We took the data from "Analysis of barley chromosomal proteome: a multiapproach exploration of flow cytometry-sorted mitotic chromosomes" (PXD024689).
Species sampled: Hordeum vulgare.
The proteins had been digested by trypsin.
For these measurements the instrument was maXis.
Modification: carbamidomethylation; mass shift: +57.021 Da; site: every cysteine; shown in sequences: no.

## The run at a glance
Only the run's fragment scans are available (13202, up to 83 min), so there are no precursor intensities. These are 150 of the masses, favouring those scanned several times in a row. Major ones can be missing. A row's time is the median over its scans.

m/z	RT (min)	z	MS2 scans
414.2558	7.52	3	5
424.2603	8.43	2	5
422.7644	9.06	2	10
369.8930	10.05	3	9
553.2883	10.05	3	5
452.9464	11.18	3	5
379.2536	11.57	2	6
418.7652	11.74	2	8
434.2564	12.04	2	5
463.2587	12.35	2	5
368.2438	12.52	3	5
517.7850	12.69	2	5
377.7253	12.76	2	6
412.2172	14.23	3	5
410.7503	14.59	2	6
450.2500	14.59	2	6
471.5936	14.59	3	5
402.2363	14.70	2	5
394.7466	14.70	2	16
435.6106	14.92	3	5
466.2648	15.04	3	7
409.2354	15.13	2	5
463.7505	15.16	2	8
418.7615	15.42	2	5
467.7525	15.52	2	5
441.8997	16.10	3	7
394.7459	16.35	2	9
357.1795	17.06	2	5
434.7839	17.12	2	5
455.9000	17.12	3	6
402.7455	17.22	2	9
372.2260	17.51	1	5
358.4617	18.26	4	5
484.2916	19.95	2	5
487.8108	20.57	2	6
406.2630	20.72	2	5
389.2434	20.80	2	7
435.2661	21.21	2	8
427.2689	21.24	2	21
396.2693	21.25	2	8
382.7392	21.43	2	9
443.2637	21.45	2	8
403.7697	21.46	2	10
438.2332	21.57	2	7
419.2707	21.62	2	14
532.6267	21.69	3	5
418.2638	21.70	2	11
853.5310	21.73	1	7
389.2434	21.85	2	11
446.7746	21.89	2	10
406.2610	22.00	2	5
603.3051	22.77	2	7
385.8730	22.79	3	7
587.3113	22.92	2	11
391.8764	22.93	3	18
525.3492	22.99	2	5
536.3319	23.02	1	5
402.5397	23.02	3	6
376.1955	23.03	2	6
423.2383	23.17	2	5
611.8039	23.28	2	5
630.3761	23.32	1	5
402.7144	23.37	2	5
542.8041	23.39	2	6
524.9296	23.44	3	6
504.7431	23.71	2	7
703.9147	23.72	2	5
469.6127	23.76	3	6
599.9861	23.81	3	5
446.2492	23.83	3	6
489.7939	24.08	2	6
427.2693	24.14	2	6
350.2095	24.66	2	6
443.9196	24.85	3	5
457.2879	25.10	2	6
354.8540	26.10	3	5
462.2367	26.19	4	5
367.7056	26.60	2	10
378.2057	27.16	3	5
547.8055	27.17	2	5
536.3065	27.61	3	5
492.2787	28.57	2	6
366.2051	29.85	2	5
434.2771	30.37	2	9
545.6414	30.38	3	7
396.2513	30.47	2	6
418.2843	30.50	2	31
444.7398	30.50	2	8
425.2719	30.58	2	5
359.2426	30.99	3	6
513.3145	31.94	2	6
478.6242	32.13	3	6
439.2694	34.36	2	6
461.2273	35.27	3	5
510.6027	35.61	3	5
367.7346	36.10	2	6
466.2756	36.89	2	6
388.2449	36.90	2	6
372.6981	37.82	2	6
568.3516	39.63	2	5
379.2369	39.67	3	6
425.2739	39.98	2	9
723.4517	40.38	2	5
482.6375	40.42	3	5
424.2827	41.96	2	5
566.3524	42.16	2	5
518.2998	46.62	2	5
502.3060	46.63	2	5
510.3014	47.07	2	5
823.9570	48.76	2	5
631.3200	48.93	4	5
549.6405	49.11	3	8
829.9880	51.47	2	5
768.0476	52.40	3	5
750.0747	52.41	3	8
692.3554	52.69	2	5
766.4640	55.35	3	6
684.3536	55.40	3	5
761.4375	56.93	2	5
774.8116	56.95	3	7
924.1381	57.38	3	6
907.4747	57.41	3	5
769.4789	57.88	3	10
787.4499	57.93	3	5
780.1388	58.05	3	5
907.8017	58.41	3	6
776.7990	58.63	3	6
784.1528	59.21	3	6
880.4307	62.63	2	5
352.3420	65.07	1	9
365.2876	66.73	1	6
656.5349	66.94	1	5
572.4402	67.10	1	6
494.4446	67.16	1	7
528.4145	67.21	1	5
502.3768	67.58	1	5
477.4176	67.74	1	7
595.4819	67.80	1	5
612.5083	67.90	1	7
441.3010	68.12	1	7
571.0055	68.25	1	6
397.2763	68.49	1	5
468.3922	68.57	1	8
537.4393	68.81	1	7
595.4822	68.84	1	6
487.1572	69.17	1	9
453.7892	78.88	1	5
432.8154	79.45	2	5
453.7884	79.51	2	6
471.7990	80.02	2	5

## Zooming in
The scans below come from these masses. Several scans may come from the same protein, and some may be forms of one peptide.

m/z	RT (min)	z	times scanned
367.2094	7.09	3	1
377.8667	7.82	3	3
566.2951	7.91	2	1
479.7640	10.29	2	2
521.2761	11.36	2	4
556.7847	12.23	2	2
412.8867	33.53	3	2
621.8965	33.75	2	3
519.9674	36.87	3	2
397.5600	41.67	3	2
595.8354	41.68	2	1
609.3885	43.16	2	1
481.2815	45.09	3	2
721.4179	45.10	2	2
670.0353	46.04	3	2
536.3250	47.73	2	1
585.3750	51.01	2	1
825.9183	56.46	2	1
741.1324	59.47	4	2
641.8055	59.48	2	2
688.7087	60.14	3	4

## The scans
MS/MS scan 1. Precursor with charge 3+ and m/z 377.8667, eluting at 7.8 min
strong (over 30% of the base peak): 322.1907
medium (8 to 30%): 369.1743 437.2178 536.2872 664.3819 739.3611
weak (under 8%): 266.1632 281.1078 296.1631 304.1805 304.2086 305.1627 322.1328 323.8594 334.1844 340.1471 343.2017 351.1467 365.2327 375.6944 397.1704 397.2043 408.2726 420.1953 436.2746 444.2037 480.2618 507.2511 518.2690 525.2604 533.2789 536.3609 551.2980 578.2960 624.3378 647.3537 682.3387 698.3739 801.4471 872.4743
Hits:
1. AGMAHKVDFR	confident
Source protein: tricin synthase (LOC123410479, F2D5L5)
Annotated peaks: 322.1907 y2 | 664.3819 y5 | 536.2872 y4 | 437.2178 y3 | 480.2618 int. HKVD | 305.1627 y2-NH3 | 397.1704 int. GMAH | 266.1632 int. HK | 801.4471 y6 | 343.2017 int. KVD | 340.1471 int. MAH | 365.2327 int. HKV | 304.1805 y2-H2O | 518.2690 y4-H2O | 872.4743 y7 | 420.1953 y3-NH3 | 647.3537 y5-NH3 | 578.2960 b6-H2O

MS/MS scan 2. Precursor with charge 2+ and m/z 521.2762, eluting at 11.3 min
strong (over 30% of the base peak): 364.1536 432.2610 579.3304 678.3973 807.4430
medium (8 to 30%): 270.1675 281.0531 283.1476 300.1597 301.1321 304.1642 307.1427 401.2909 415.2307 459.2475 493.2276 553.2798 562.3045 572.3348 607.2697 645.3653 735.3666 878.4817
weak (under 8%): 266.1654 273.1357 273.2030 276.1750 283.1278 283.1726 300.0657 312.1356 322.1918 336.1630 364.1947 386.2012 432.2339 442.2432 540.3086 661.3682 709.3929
Hits:
1. YAEVFKER	confident
Source protein: Chromatin-remodeling complex ATPase (LOC123442674, A0A8I6WWJ2)
Annotated peaks: 579.3304 y4 | 807.4430 y6 | 678.3973 y5 | 364.1536 b3 | 432.2610 y3 | 878.4817 y7 | 562.3045 y4-NH3 | 304.1642 y2 | 300.1597 int. AEV | 415.2307 y3-NH3 | 661.3682 y5-NH3 | 276.1750 int. FK

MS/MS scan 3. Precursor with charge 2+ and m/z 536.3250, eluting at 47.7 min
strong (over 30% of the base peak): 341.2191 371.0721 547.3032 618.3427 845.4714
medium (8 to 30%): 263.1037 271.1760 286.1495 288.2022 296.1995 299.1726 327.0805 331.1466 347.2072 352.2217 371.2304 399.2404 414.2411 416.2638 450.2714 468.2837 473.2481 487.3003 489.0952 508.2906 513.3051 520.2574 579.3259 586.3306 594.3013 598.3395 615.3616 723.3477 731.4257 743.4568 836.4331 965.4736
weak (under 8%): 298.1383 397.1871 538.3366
Hits:
1. LLNIAMQLR	confident
Source protein: Chromatin-remodeling complex ATPase (LOC123442674, A0A8I6WWJ2)
Annotated peaks: 618.3427 y5 | 845.4714 y7 | 341.2191 b3 | 547.3032 y4 | 731.4257 y6 | 299.1726 int. NIA | 331.1466 int. AMQ | 288.2022 y2 | 271.1760 y2-NH3 | 416.2638 y3 | 399.2404 y3-NH3

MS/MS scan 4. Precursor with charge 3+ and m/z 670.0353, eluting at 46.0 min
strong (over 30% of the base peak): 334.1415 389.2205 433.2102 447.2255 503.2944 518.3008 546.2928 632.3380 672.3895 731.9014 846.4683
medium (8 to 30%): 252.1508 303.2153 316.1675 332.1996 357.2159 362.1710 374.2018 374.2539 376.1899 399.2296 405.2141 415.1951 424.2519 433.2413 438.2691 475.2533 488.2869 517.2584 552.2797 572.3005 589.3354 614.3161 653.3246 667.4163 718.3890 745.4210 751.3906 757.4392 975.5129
Hits:
1. LAFDVPYKVETLEEAKR	confident
Source protein: Predicted protein (F2DD76)
Annotated peaks: 447.2255 b4 | 546.2928 b5 | 334.1415 int. AFD | 632.3380 y5 | 433.2102 int. AFDV | 503.2944 y4 | 389.2205 int. PYK | 518.3008 a5 | 731.9014 y12 2+ | 846.4683 y7 | 362.1710 int. FDV | 488.2869 int. VPYK | 374.2539 y3 | 975.5129 y8 | 332.1996 b3 | 745.4210 y6 | 303.2153 y2 | 357.2159 int. KVE | 252.1508 y4 2+

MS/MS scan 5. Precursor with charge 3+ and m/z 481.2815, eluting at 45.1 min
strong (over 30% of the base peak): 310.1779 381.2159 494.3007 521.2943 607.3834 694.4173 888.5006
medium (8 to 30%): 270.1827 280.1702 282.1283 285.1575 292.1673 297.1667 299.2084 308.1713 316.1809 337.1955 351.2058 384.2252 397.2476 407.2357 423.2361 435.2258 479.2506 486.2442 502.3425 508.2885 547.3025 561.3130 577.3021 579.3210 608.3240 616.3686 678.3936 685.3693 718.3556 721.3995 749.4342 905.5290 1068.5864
Hits:
1. NLGVGLGHSLLAYK	confident
Source protein: Adenylosuccinate lyase (LOC123448800, A0A8I6X264)
Annotated peaks: 310.1779 y2 | 381.2159 y3 | 694.4173 y6 | 494.3007 y4 | 521.2943 y10-NH3 2+ | 607.3834 y5 | 888.5006 y8 | 285.1575 b3 | 423.2361 b5-H2O | 384.2252 b4 | 407.2357 y7-H2O 2+ | 292.1673 y2-H2O | 308.1713 int. LGH | 270.1827 int. LGV

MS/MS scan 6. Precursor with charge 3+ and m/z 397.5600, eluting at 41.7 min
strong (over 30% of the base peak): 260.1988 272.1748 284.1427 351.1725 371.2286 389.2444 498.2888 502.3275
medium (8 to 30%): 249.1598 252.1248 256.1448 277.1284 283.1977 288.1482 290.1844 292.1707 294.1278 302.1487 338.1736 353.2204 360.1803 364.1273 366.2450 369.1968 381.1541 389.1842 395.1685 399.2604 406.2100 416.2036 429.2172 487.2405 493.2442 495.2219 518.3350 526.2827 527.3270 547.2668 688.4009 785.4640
Hits:
1. YKNPWLELK	confident
Source protein: Chromatin-remodeling complex ATPase (LOC123442674, A0A8I6WWJ2)
Annotated peaks: 502.3275 y4 | 371.2286 y3-H2O | 260.1988 y2 | 389.2444 y3 | 406.2100 b3 | 526.2827 int. KNPW | 292.1707 b2 | 429.2172 int. WLE | 389.1842 b3-NH3 | 688.4009 y5 | 785.4640 y6

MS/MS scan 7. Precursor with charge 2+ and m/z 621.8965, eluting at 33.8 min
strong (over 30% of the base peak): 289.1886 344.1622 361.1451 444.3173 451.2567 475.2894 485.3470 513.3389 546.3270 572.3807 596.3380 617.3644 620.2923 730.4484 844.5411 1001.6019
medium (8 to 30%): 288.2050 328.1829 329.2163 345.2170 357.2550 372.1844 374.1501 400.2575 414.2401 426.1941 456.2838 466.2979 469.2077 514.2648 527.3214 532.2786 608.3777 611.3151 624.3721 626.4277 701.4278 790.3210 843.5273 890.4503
Hits:
1. KISALIAASVAAK	confident
Source protein: Malic enzyme (F2D550)
Annotated peaks: 617.3644 y7 | 730.4484 y8 | 1001.6019 y11 | 475.2894 y5 | 289.1886 y3 | 546.3270 y6 | 513.3389 b5 | 485.3470 a5 | 329.2163 b3 | 400.2575 b4 | 626.4277 b6 | 843.5273 y9

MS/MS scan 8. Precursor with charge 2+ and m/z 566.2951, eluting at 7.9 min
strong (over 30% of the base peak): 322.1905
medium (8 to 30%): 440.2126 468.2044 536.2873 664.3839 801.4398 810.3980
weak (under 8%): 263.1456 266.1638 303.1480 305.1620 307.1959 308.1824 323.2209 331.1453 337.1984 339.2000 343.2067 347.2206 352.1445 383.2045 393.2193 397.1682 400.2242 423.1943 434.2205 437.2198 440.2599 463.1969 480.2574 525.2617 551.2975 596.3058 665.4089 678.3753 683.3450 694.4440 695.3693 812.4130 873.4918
The same neutral mass as scan 1, in a different charge state and at about the same time. Shared peaks include that scan's y2, y3, y4, y5 and y6.
Hits:
1. AGMAHKVDFR	confident
Source protein: tricin synthase (LOC123410479, F2D5L5)
Annotated peaks: 322.1905 y2 | 664.3839 y5 | 536.2873 y4 | 810.3980 b8 | 440.2126 a5 | 468.2044 b5 | 801.4398 y6 | 437.2198 y3 | 266.1638 int. HK | 305.1620 y2-NH3 | 596.3058 b6 | 480.2574 int. HKVD | 695.3693 b7 | 331.1453 b4 | 337.1984 int. AHK | 397.1682 int. GMAH

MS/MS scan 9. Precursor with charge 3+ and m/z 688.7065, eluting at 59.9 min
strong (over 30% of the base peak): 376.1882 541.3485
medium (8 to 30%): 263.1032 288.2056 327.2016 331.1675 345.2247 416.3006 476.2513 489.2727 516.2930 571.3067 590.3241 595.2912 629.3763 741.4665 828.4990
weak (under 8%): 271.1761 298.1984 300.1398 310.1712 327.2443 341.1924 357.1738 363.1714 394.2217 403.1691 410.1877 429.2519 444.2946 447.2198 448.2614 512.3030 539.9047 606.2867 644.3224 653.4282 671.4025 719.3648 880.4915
Hits:
1. DFLLTFAHQYSSLPVGIR	confident
Source protein: Eukaryotic translation initiation factor 4G (LOC123425732, A0A8I6WC09)
Annotated peaks: 541.3485 y5 | 376.1882 b3 | 263.1032 b2 | 489.2727 b4 | 828.4990 y8 | 345.2247 y3 | 590.3241 b5 | 741.4665 y7 | 288.2056 y2 | 444.2946 y4 | 271.1761 y5 2+

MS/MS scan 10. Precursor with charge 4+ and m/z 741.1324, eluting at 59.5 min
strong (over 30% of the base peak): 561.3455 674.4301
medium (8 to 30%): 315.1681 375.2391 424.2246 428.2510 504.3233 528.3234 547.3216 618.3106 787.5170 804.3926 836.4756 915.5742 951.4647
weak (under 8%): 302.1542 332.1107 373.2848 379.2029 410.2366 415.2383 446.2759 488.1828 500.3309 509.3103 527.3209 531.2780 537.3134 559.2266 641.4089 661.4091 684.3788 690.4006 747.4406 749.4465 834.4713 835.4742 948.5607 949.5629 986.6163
Hits:
1. LITDKHPWGYMQSSSDEAQLLGMLIK	fairly confident
Source protein: tricin synthase (LOC123410479, F2D5L5)
Annotated peaks: 561.3455 y5 | 674.4301 y6 | 787.5170 y7 | 504.3233 y4 | 915.5742 y8 | 373.2848 y3 | 415.2383 int. LLGM | 986.6163 y9 | 302.1542 int. LGM | 690.4006 b6-H2O | 332.1107 int. SDE

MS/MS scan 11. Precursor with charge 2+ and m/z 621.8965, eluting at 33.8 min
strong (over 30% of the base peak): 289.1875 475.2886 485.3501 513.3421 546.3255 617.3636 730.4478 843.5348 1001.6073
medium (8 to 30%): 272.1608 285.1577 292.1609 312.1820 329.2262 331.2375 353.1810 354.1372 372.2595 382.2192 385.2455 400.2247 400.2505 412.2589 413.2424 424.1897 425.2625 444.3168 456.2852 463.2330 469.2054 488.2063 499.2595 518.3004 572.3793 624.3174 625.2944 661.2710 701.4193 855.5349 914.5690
The same precursor as scan 7 and at about the same time. The peaks in common include that scan's b5, y3, y5, y6, y7, y8, y9 and y11.
Hits:
1. KISALIAASVAAK	confident
Source protein: Malic enzyme (F2D550)
Annotated peaks: 617.3636 y7 | 1001.6073 y11 | 730.4478 y8 | 513.3421 b5 | 289.1875 y3 | 843.5348 y9 | 475.2886 y5 | 546.3255 y6 | 385.2455 int. ISAL | 855.5349 b9 | 914.5690 y10 | 272.1608 y3-NH3

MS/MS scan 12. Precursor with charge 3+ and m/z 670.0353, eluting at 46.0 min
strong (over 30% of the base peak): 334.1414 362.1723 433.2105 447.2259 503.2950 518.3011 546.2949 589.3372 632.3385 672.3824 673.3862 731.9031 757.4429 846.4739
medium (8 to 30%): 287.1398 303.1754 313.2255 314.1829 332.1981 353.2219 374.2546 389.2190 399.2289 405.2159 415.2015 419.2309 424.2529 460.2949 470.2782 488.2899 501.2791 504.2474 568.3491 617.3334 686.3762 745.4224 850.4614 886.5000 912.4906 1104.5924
The same precursor as scan 4 and at about the same time. Shared peaks include scan 4's b4, b5, y3, y4, y5, y6, y7 and y12 2+.
Hits:
1. LAFDVPYKVETLEEAKR	confident
Source protein: Predicted protein (F2DD76)
Annotated peaks: 546.2949 b5 | 447.2259 b4 | 632.3385 y5 | 334.1414 int. AFD | 518.3011 a5 | 503.2950 y4 | 433.2105 int. AFDV | 362.1723 int. FDV | 731.9031 y12 2+ | 846.4739 y7 | 332.1981 b3 | 374.2546 y3 | 617.3334 int. PYKVE | 419.2309 a4 | 389.2190 int. PYK | 488.2899 int. VPYK | 745.4224 y6 | 912.4906 y15 2+

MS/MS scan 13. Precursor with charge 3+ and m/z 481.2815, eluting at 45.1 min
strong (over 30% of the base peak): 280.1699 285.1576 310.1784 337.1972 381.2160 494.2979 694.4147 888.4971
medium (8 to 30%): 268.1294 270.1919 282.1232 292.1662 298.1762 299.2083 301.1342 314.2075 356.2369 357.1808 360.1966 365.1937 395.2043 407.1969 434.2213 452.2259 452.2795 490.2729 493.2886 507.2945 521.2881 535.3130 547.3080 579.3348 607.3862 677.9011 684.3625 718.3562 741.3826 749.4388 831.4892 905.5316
The same precursor as scan 5 and at about the same time. Recurring here: scan 5's b3, y2, y3, y4, y5, y6 and y8.
Hits:
1. NLGVGLGHSLLAYK	confident
Source protein: Adenylosuccinate lyase (LOC123448800, A0A8I6X264)
Annotated peaks: 310.1784 y2 | 694.4147 y6 | 381.2160 y3 | 285.1576 b3 | 888.4971 y8 | 494.2979 y4 | 831.4892 y7 | 607.3862 y5 | 268.1294 b3-NH3 | 365.1937 int. GLGH | 292.1662 y2-H2O | 521.2881 y10-NH3 2+ | 282.1232 int. GHS | 314.2075 int. SLL | 579.3348 y11 2+ | 395.2043 int. LGHS

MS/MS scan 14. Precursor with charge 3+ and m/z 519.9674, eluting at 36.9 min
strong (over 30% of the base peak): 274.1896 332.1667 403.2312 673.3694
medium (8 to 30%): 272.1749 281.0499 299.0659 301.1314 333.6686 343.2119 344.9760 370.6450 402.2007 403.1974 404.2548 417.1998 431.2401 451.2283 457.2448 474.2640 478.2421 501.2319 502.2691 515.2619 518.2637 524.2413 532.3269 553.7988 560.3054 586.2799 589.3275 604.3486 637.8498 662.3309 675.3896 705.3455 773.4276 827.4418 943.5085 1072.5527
Hits:
1. LVAPAYVAVRDEVR	confident
Source protein: Peptidase A1 domain-containing protein (LOC123424914, A0A8I6WXP8)
Annotated peaks: 274.1896 y2 | 403.2312 y3 | 673.3694 y12 2+ | 827.4418 y7-NH3 | 637.8498 y11 2+ | 502.2691 int. PAYVA | 518.2637 y4 | 403.1974 int. APAY | 589.3275 y10 2+ | 501.2319 y4-NH3 | 553.7988 y9 2+ | 773.4276 y6

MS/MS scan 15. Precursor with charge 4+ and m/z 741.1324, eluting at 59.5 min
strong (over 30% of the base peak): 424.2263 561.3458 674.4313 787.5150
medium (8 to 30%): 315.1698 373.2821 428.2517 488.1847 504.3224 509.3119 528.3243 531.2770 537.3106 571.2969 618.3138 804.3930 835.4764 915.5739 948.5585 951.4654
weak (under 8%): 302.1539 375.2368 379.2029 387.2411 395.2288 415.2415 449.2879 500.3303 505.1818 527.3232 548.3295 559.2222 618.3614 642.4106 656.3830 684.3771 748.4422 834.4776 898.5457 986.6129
The same precursor as scan 10 and at about the same time. The peaks in common include scan 10's y3, y4, y5, y6, y7, y8 and y9.
Hits:
1. LITDKHPWGYMQSSSDEAQLLGMLIK	fairly confident
Source protein: tricin synthase (LOC123410479, F2D5L5)
Annotated peaks: 561.3458 y5 | 674.4313 y6 | 787.5150 y7 | 915.5739 y8 | 373.2821 y3 | 504.3224 y4 | 415.2415 int. LLGM | 986.6129 y9 | 898.5457 y8-NH3 | 302.1539 int. LGM

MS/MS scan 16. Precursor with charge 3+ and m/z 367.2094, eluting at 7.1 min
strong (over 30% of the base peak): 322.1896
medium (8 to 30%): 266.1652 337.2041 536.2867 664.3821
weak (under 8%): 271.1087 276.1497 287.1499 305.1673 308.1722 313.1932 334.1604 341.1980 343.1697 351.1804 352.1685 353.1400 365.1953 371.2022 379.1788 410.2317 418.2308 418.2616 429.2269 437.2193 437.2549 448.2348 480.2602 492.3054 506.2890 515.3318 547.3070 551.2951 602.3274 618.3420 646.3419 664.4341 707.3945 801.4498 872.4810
Hits:
1. AGVAHKVDFR	confident
Source protein: a variant or close relative of tricin synthase (LOC123410479, F2D5L5)
Annotated peaks: 322.1896 y2 | 664.3821 y5 | 536.2867 y4 | 266.1652 int. HK | 437.2193 y3 | 480.2602 int. HKVD | 365.1953 int. GVAH | 308.1722 int. VAH | 547.3070 b6-NH3 | 801.4498 y6 | 872.4810 y7

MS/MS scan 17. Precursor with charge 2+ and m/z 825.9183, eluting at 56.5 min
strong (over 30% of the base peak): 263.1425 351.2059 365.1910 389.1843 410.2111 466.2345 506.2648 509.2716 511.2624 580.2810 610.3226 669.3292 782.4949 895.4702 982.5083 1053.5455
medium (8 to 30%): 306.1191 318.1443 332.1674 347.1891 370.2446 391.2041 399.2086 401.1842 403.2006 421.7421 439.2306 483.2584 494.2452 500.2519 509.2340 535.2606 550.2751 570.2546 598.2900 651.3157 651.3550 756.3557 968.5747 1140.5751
Hits:
1. YVFTSASWVTSAFGK	confident
Source protein: Predicted protein (F2DUB6)
Annotated peaks: 610.3226 y6 | 410.2111 b3 | 511.2624 b4 | 509.2716 y5 | 263.1425 b2 | 982.5083 y9 | 351.2059 y3 | 1053.5455 y10 | 895.4702 y8 | 580.2810 b5-H2O | 669.3292 b6 | 439.2306 y8-H2O 2+ | 598.2900 b5 | 1140.5751 y11 | 756.3557 b7 | 651.3157 b6-H2O

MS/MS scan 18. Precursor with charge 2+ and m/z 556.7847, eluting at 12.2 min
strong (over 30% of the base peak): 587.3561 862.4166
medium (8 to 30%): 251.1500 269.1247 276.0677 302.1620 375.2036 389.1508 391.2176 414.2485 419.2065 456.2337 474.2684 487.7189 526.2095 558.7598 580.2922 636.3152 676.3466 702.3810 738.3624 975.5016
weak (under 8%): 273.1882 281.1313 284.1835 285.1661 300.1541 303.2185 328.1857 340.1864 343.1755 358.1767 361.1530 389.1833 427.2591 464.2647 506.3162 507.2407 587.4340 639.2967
Hits:
1. HICDIVAER	confident
Source protein: Phosphotransferase (LOC123446817, F2DDR9)
Annotated peaks: 862.4166 y7 | 587.3561 y5 | 389.1508 int. ICD | 975.5016 y8 | 702.3810 y6 | 474.2684 y4 | 251.1500 b2 | 375.2036 y3 | 276.0677 int. CD | 526.2095 b4 | 738.3624 b6 | 343.1755 y6-NH3 2+ | 328.1857 int. DIV | 639.2967 b5 | 358.1767 y3-NH3

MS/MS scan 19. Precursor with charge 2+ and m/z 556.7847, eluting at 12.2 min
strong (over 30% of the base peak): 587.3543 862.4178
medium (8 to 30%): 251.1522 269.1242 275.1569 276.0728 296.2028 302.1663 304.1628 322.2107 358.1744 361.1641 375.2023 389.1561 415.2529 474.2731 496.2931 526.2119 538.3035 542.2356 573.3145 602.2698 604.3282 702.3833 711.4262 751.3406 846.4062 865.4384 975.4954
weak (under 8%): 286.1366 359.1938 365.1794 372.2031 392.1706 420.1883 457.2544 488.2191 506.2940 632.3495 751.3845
Same precursor as scan 18 and at about the same time. The peaks in common include that scan's b2, b4, y3, y4, y5, y6, y7 and y8.
Hits:
1. HICDIVAER	confident
Source protein: Phosphotransferase (LOC123446817, F2DDR9)
Annotated peaks: 862.4178 y7 | 587.3543 y5 | 975.4954 y8 | 702.3833 y6 | 251.1522 b2 | 358.1744 y3-NH3 | 526.2119 b4 | 375.2023 y3 | 304.1628 y2 | 474.2731 y4 | 488.2191 int. CDIV

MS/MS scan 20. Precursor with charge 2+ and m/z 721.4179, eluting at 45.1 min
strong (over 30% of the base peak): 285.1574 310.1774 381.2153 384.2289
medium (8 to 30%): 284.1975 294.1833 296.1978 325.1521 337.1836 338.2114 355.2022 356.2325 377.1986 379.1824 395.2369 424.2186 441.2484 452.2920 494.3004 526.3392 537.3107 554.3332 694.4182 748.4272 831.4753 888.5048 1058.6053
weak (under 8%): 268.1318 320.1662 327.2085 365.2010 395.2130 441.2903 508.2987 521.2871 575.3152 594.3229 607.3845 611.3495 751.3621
Same neutral mass as scan 5, in a different charge state and at about the same time. Recurring here: that scan's b3, b4, y2, y3, y4, y5, y6 and y8.
Hits:
1. NLGVGLGHSLLAYK	confident
Source protein: Adenylosuccinate lyase (LOC123448800, A0A8I6X264)
Annotated peaks: 285.1574 b3 | 310.1774 y2 | 384.2289 b4 | 381.2153 y3 | 888.5048 y8 | 1058.6053 y10 | 441.2484 b5 | 694.4182 y6 | 526.3392 a6 | 537.3107 b6-NH3 | 424.2186 b5-NH3 | 494.3004 y4 | 356.2325 a4 | 554.3332 b6 | 831.4753 y7 | 268.1318 b3-NH3 | 611.3495 b7 | 594.3229 b7-NH3 | 607.3845 y5

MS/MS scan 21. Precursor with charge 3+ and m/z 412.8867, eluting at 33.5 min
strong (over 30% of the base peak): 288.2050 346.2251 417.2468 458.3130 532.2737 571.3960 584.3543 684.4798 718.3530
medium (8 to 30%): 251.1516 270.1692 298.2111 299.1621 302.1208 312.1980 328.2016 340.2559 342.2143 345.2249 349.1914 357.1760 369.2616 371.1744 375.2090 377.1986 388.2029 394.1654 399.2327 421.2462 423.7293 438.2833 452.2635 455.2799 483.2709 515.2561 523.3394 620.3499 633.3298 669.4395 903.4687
Hits:
1. LGYGKWDELR	confident
Source protein: Chromatin-remodeling complex ATPase (LOC123442674, A0A8I6WWJ2)
Annotated peaks: 718.3530 y5 | 532.2737 y4 | 288.2050 y2 | 417.2468 y3 | 903.4687 y7 | 399.2327 y3-H2O | 423.7293 y6 2+

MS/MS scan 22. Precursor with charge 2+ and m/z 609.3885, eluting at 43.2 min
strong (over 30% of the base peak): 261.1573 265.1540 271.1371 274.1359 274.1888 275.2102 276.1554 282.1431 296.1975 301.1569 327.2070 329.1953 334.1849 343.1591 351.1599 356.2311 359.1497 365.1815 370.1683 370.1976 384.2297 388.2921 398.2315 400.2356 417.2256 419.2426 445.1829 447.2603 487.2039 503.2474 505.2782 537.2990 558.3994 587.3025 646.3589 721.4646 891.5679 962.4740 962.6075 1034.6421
Hits:
1. LAAAGIYGILKK	confident
Source protein: Phosphotransferase (LOC123446817, F2DDR9)
Annotated peaks: 891.5679 y8 | 721.4646 y6 | 356.2311 a5 | 558.3994 y5 | 962.6075 y9 | 388.2921 y3 | 447.2603 int. IYGI | 275.2102 y2 | 327.2070 b4 | 384.2297 b5

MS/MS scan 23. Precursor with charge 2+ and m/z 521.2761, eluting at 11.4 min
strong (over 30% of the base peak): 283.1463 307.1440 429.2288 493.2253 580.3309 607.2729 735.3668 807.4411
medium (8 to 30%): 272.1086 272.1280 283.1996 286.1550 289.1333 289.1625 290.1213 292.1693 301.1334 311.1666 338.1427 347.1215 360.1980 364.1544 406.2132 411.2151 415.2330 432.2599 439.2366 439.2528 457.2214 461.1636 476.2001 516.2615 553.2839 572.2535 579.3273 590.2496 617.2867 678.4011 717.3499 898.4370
The same precursor as scan 2 and at about the same time. The peaks in common include that scan's b3, y3, y4, y5 and y6.
Hits:
1. YAEVFKER	fairly confident
Source protein: Chromatin-remodeling complex ATPase (LOC123442674, A0A8I6WWJ2)
Annotated peaks: 807.4411 y6 | 678.4011 y5 | 432.2599 y3 | 286.1550 y2-H2O | 579.3273 y4 | 364.1544 b3 | 415.2330 y3-NH3

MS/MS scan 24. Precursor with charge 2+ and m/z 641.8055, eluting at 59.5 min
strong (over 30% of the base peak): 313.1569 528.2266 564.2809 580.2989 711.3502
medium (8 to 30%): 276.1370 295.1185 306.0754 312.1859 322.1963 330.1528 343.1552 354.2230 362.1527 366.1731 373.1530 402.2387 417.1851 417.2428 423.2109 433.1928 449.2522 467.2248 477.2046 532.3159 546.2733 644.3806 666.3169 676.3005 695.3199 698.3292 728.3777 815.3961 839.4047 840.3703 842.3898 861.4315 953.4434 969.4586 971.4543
Hits:
1. MPTLHDFQFF	confident
Source protein: Chromatin-remodeling complex ATPase (LOC123442674, A0A8I6WWJ2)
Annotated peaks: 313.1569 y2 | 564.2809 int. PTLHD | 711.3502 int. PTLHDF | 580.2989 b5 | 842.3898 b7 | 695.3199 b6 | 953.4434 y7 | 330.1528 b3 | 467.2248 int. TLHD | 449.2522 int. PTLH | 477.2046 b8-NH3 2+ | 840.3703 y6

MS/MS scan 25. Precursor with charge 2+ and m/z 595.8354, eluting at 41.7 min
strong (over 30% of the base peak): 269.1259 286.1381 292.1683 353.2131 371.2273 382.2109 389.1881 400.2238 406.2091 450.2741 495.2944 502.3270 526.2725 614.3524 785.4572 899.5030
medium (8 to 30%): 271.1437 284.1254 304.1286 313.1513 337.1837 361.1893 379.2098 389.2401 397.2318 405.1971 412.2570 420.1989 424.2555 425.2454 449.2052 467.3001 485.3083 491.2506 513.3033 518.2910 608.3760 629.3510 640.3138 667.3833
The same neutral mass as scan 6, in a different charge state and at about the same time. The peaks in common include that scan's b2, b3, y3, y4 and y6.
Hits:
1. YKNPWLELK	fairly confident
Source protein: Chromatin-remodeling complex ATPase (LOC123442674, A0A8I6WWJ2)
Annotated peaks: 785.4572 y6 | 406.2091 b3 | 899.5030 y7 | 292.1683 b2 | 371.2273 y3-H2O | 502.3270 y4 | 389.1881 b3-NH3 | 389.2401 y3

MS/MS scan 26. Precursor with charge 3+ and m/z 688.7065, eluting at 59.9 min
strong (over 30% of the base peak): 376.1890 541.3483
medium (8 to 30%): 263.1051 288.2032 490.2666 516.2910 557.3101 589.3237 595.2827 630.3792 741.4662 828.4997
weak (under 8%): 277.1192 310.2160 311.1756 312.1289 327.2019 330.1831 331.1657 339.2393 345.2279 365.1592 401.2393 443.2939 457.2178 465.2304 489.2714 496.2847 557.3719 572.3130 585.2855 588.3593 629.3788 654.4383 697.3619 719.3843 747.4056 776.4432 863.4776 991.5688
The same precursor as scan 9 and at about the same time. Shared peaks include scan 9's b2, b3, b4, y2, y3, y5, y7 and y8.
Hits:
1. DFLLTFAHQYSSLPVGIR	confident
Source protein: Eukaryotic translation initiation factor 4G (LOC123425732, A0A8I6WC09)
Annotated peaks: 541.3483 y5 | 376.1890 b3 | 263.1051 b2 | 741.4662 y7 | 828.4997 y8 | 288.2032 y2 | 991.5688 y9 | 489.2714 b4 | 654.4383 y6 | 345.2279 y3 | 572.3130 b5-H2O | 719.3843 b6-H2O | 310.2160 int. LPV | 496.2847 y9 2+

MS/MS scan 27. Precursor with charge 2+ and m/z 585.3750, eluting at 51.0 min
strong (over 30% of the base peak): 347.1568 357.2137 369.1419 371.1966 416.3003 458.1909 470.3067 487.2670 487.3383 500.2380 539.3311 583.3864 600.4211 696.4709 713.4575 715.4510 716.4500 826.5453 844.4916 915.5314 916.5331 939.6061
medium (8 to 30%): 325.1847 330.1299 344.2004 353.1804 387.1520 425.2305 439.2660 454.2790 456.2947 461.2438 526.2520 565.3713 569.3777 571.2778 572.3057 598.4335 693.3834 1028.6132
Hits:
1. MVLLDKLLPK	fairly confident
Source protein: Chromatin-remodeling complex ATPase (LOC123442674, A0A8I6WWJ2)
Annotated peaks: 470.3067 y8 2+ | 713.4575 y6 | 826.5453 y7 | 939.6061 y8 | 344.2004 b3 | 598.4335 y5 | 572.3057 b5 | 439.2660 b4-H2O

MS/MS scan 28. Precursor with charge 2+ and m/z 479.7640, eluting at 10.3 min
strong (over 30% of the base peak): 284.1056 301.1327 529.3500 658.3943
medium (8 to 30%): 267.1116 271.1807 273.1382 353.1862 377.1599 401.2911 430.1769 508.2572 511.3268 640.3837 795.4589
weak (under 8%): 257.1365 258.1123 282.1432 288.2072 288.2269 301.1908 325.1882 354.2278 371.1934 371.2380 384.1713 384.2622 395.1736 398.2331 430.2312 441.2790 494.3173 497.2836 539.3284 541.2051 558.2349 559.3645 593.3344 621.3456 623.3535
Hits:
1. YHEQLLR	confident
Source protein: tricin synthase (LOC123410479, F2D5L5)
Annotated peaks: 658.3943 y5 | 301.1327 b2 | 529.3500 y4 | 273.1382 a2 | 640.3837 y5-H2O | 267.1116 int. HE | 430.1769 b3 | 271.1807 y2-NH3 | 353.1862 int. EQL-H2O | 401.2911 y3 | 377.1599 int. HEQ-H2O | 508.2572 int. HEQL | 795.4589 y6 | 384.2622 y3-NH3 | 371.1934 int. EQL | 288.2072 y2 | 398.2331 y6 2+ | 258.1123 int. EQ | 395.1736 int. HEQ | 558.2349 b4 | 541.2051 b4-NH3

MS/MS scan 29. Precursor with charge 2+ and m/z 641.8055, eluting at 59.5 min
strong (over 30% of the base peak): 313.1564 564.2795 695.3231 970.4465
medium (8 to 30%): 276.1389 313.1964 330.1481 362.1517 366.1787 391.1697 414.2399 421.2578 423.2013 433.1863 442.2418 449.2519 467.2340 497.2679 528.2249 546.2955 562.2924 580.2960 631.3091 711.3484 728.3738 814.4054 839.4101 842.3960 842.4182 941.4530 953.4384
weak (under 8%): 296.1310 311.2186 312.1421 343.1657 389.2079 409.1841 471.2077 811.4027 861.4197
Same precursor as scan 24 and at about the same time. Recurring here: scan 24's b3, b5, b6, b7, y2 and y7.
Hits:
1. MPTLHDFQFF	confident
Source protein: Chromatin-remodeling complex ATPase (LOC123442674, A0A8I6WWJ2)
Annotated peaks: 313.1564 y2 | 970.4465 b8 | 695.3231 b6 | 564.2795 int. PTLHD | 580.2960 b5 | 528.2249 int. HDFQ | 711.3484 int. PTLHDF | 449.2519 int. PTLH | 330.1481 b3 | 366.1787 int. LHD | 953.4384 y7 | 842.3960 b7 | 562.2924 b5-H2O | 312.1421 b3-H2O

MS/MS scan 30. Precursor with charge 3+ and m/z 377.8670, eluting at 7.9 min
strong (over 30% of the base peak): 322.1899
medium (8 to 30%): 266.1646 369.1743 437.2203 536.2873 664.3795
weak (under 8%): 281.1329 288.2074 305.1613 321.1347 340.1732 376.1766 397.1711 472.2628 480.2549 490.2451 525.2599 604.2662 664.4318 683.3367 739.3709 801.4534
Same precursor as scan 1 and at about the same time. Shared peaks include that scan's y2, y3, y4 and y5.
Hits:
1. AGMAHKVDFR	fairly confident
Source protein: tricin synthase (LOC123410479, F2D5L5)
Annotated peaks: 322.1899 y2 | 664.3795 y5 | 536.2873 y4 | 437.2203 y3 | 305.1613 y2-NH3 | 480.2549 int. HKVD

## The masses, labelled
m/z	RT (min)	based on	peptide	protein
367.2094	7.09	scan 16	AGVAHKVDFR	a variant or close relative of tricin synthase (F2D5L5)
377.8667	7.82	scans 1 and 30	AGMAHKVDFR	tricin synthase (F2D5L5)
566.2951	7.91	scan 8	AGMAHKVDFR	tricin synthase (F2D5L5)
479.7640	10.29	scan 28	YHEQLLR	tricin synthase (F2D5L5)
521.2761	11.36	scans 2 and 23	YAEVFKER	Chromatin-remodeling complex ATPase (A0A8I6WWJ2)
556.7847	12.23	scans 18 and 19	HICDIVAER	Phosphotransferase (F2DDR9)
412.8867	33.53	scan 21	LGYGKWDELR	Chromatin-remodeling complex ATPase (A0A8I6WWJ2)
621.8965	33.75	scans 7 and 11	KISALIAASVAAK	Malic enzyme (F2D550)
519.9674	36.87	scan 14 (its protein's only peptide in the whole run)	LVAPAYVAVRDEVR	Peptidase A1 domain-containing protein (A0A8I6WXP8) (rests on one peptide)
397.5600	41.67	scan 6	YKNPWLELK	Chromatin-remodeling complex ATPase (A0A8I6WWJ2)
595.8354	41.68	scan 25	YKNPWLELK	Chromatin-remodeling complex ATPase (A0A8I6WWJ2)
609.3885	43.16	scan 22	LAAAGIYGILKK	Phosphotransferase (F2DDR9)
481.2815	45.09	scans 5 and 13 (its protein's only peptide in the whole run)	NLGVGLGHSLLAYK	Adenylosuccinate lyase (A0A8I6X264) (rests on one peptide)
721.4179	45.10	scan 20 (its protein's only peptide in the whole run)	NLGVGLGHSLLAYK	Adenylosuccinate lyase (A0A8I6X264) (rests on one peptide)
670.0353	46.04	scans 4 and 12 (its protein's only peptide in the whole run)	LAFDVPYKVETLEEAKR	Predicted protein (F2DD76) (rests on one peptide)
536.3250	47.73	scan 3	LLNIAMQLR	Chromatin-remodeling complex ATPase (A0A8I6WWJ2)
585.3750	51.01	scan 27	MVLLDKLLPK	Chromatin-remodeling complex ATPase (A0A8I6WWJ2)
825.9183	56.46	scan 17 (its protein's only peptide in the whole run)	YVFTSASWVTSAFGK	Predicted protein (F2DUB6) (rests on one peptide)
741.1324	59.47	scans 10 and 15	LITDKHPWGYMQSSSDEAQLLGMLIK	tricin synthase (F2D5L5)
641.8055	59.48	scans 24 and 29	MPTLHDFQFF	Chromatin-remodeling complex ATPase (A0A8I6WWJ2)
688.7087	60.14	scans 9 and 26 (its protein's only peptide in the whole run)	DFLLTFAHQYSSLPVGIR	Eukaryotic translation initiation factor 4G (A0A8I6WC09) (rests on one peptide)

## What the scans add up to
- Scans 1, 8, 10, 15, 16, 28 and 30: 4 peptides of tricin synthase (LOC123410479, F2D5L5) or of its close relatives.
- Scans 2, 3, 6, 21, 23, 24, 25, 27 and 29: 6 peptides of Chromatin-remodeling complex ATPase (LOC123442674, A0A8I6WWJ2). These scans cover residues 471-479, 510-519, 794-803, 897-904, 942-950 and 976-985 of its 1145 residues.
- Scans 18, 19 and 22: 2 peptides of Phosphotransferase (LOC123446817, F2DDR9). These scans cover residues 406-414 and 418-429 of its 507 residues.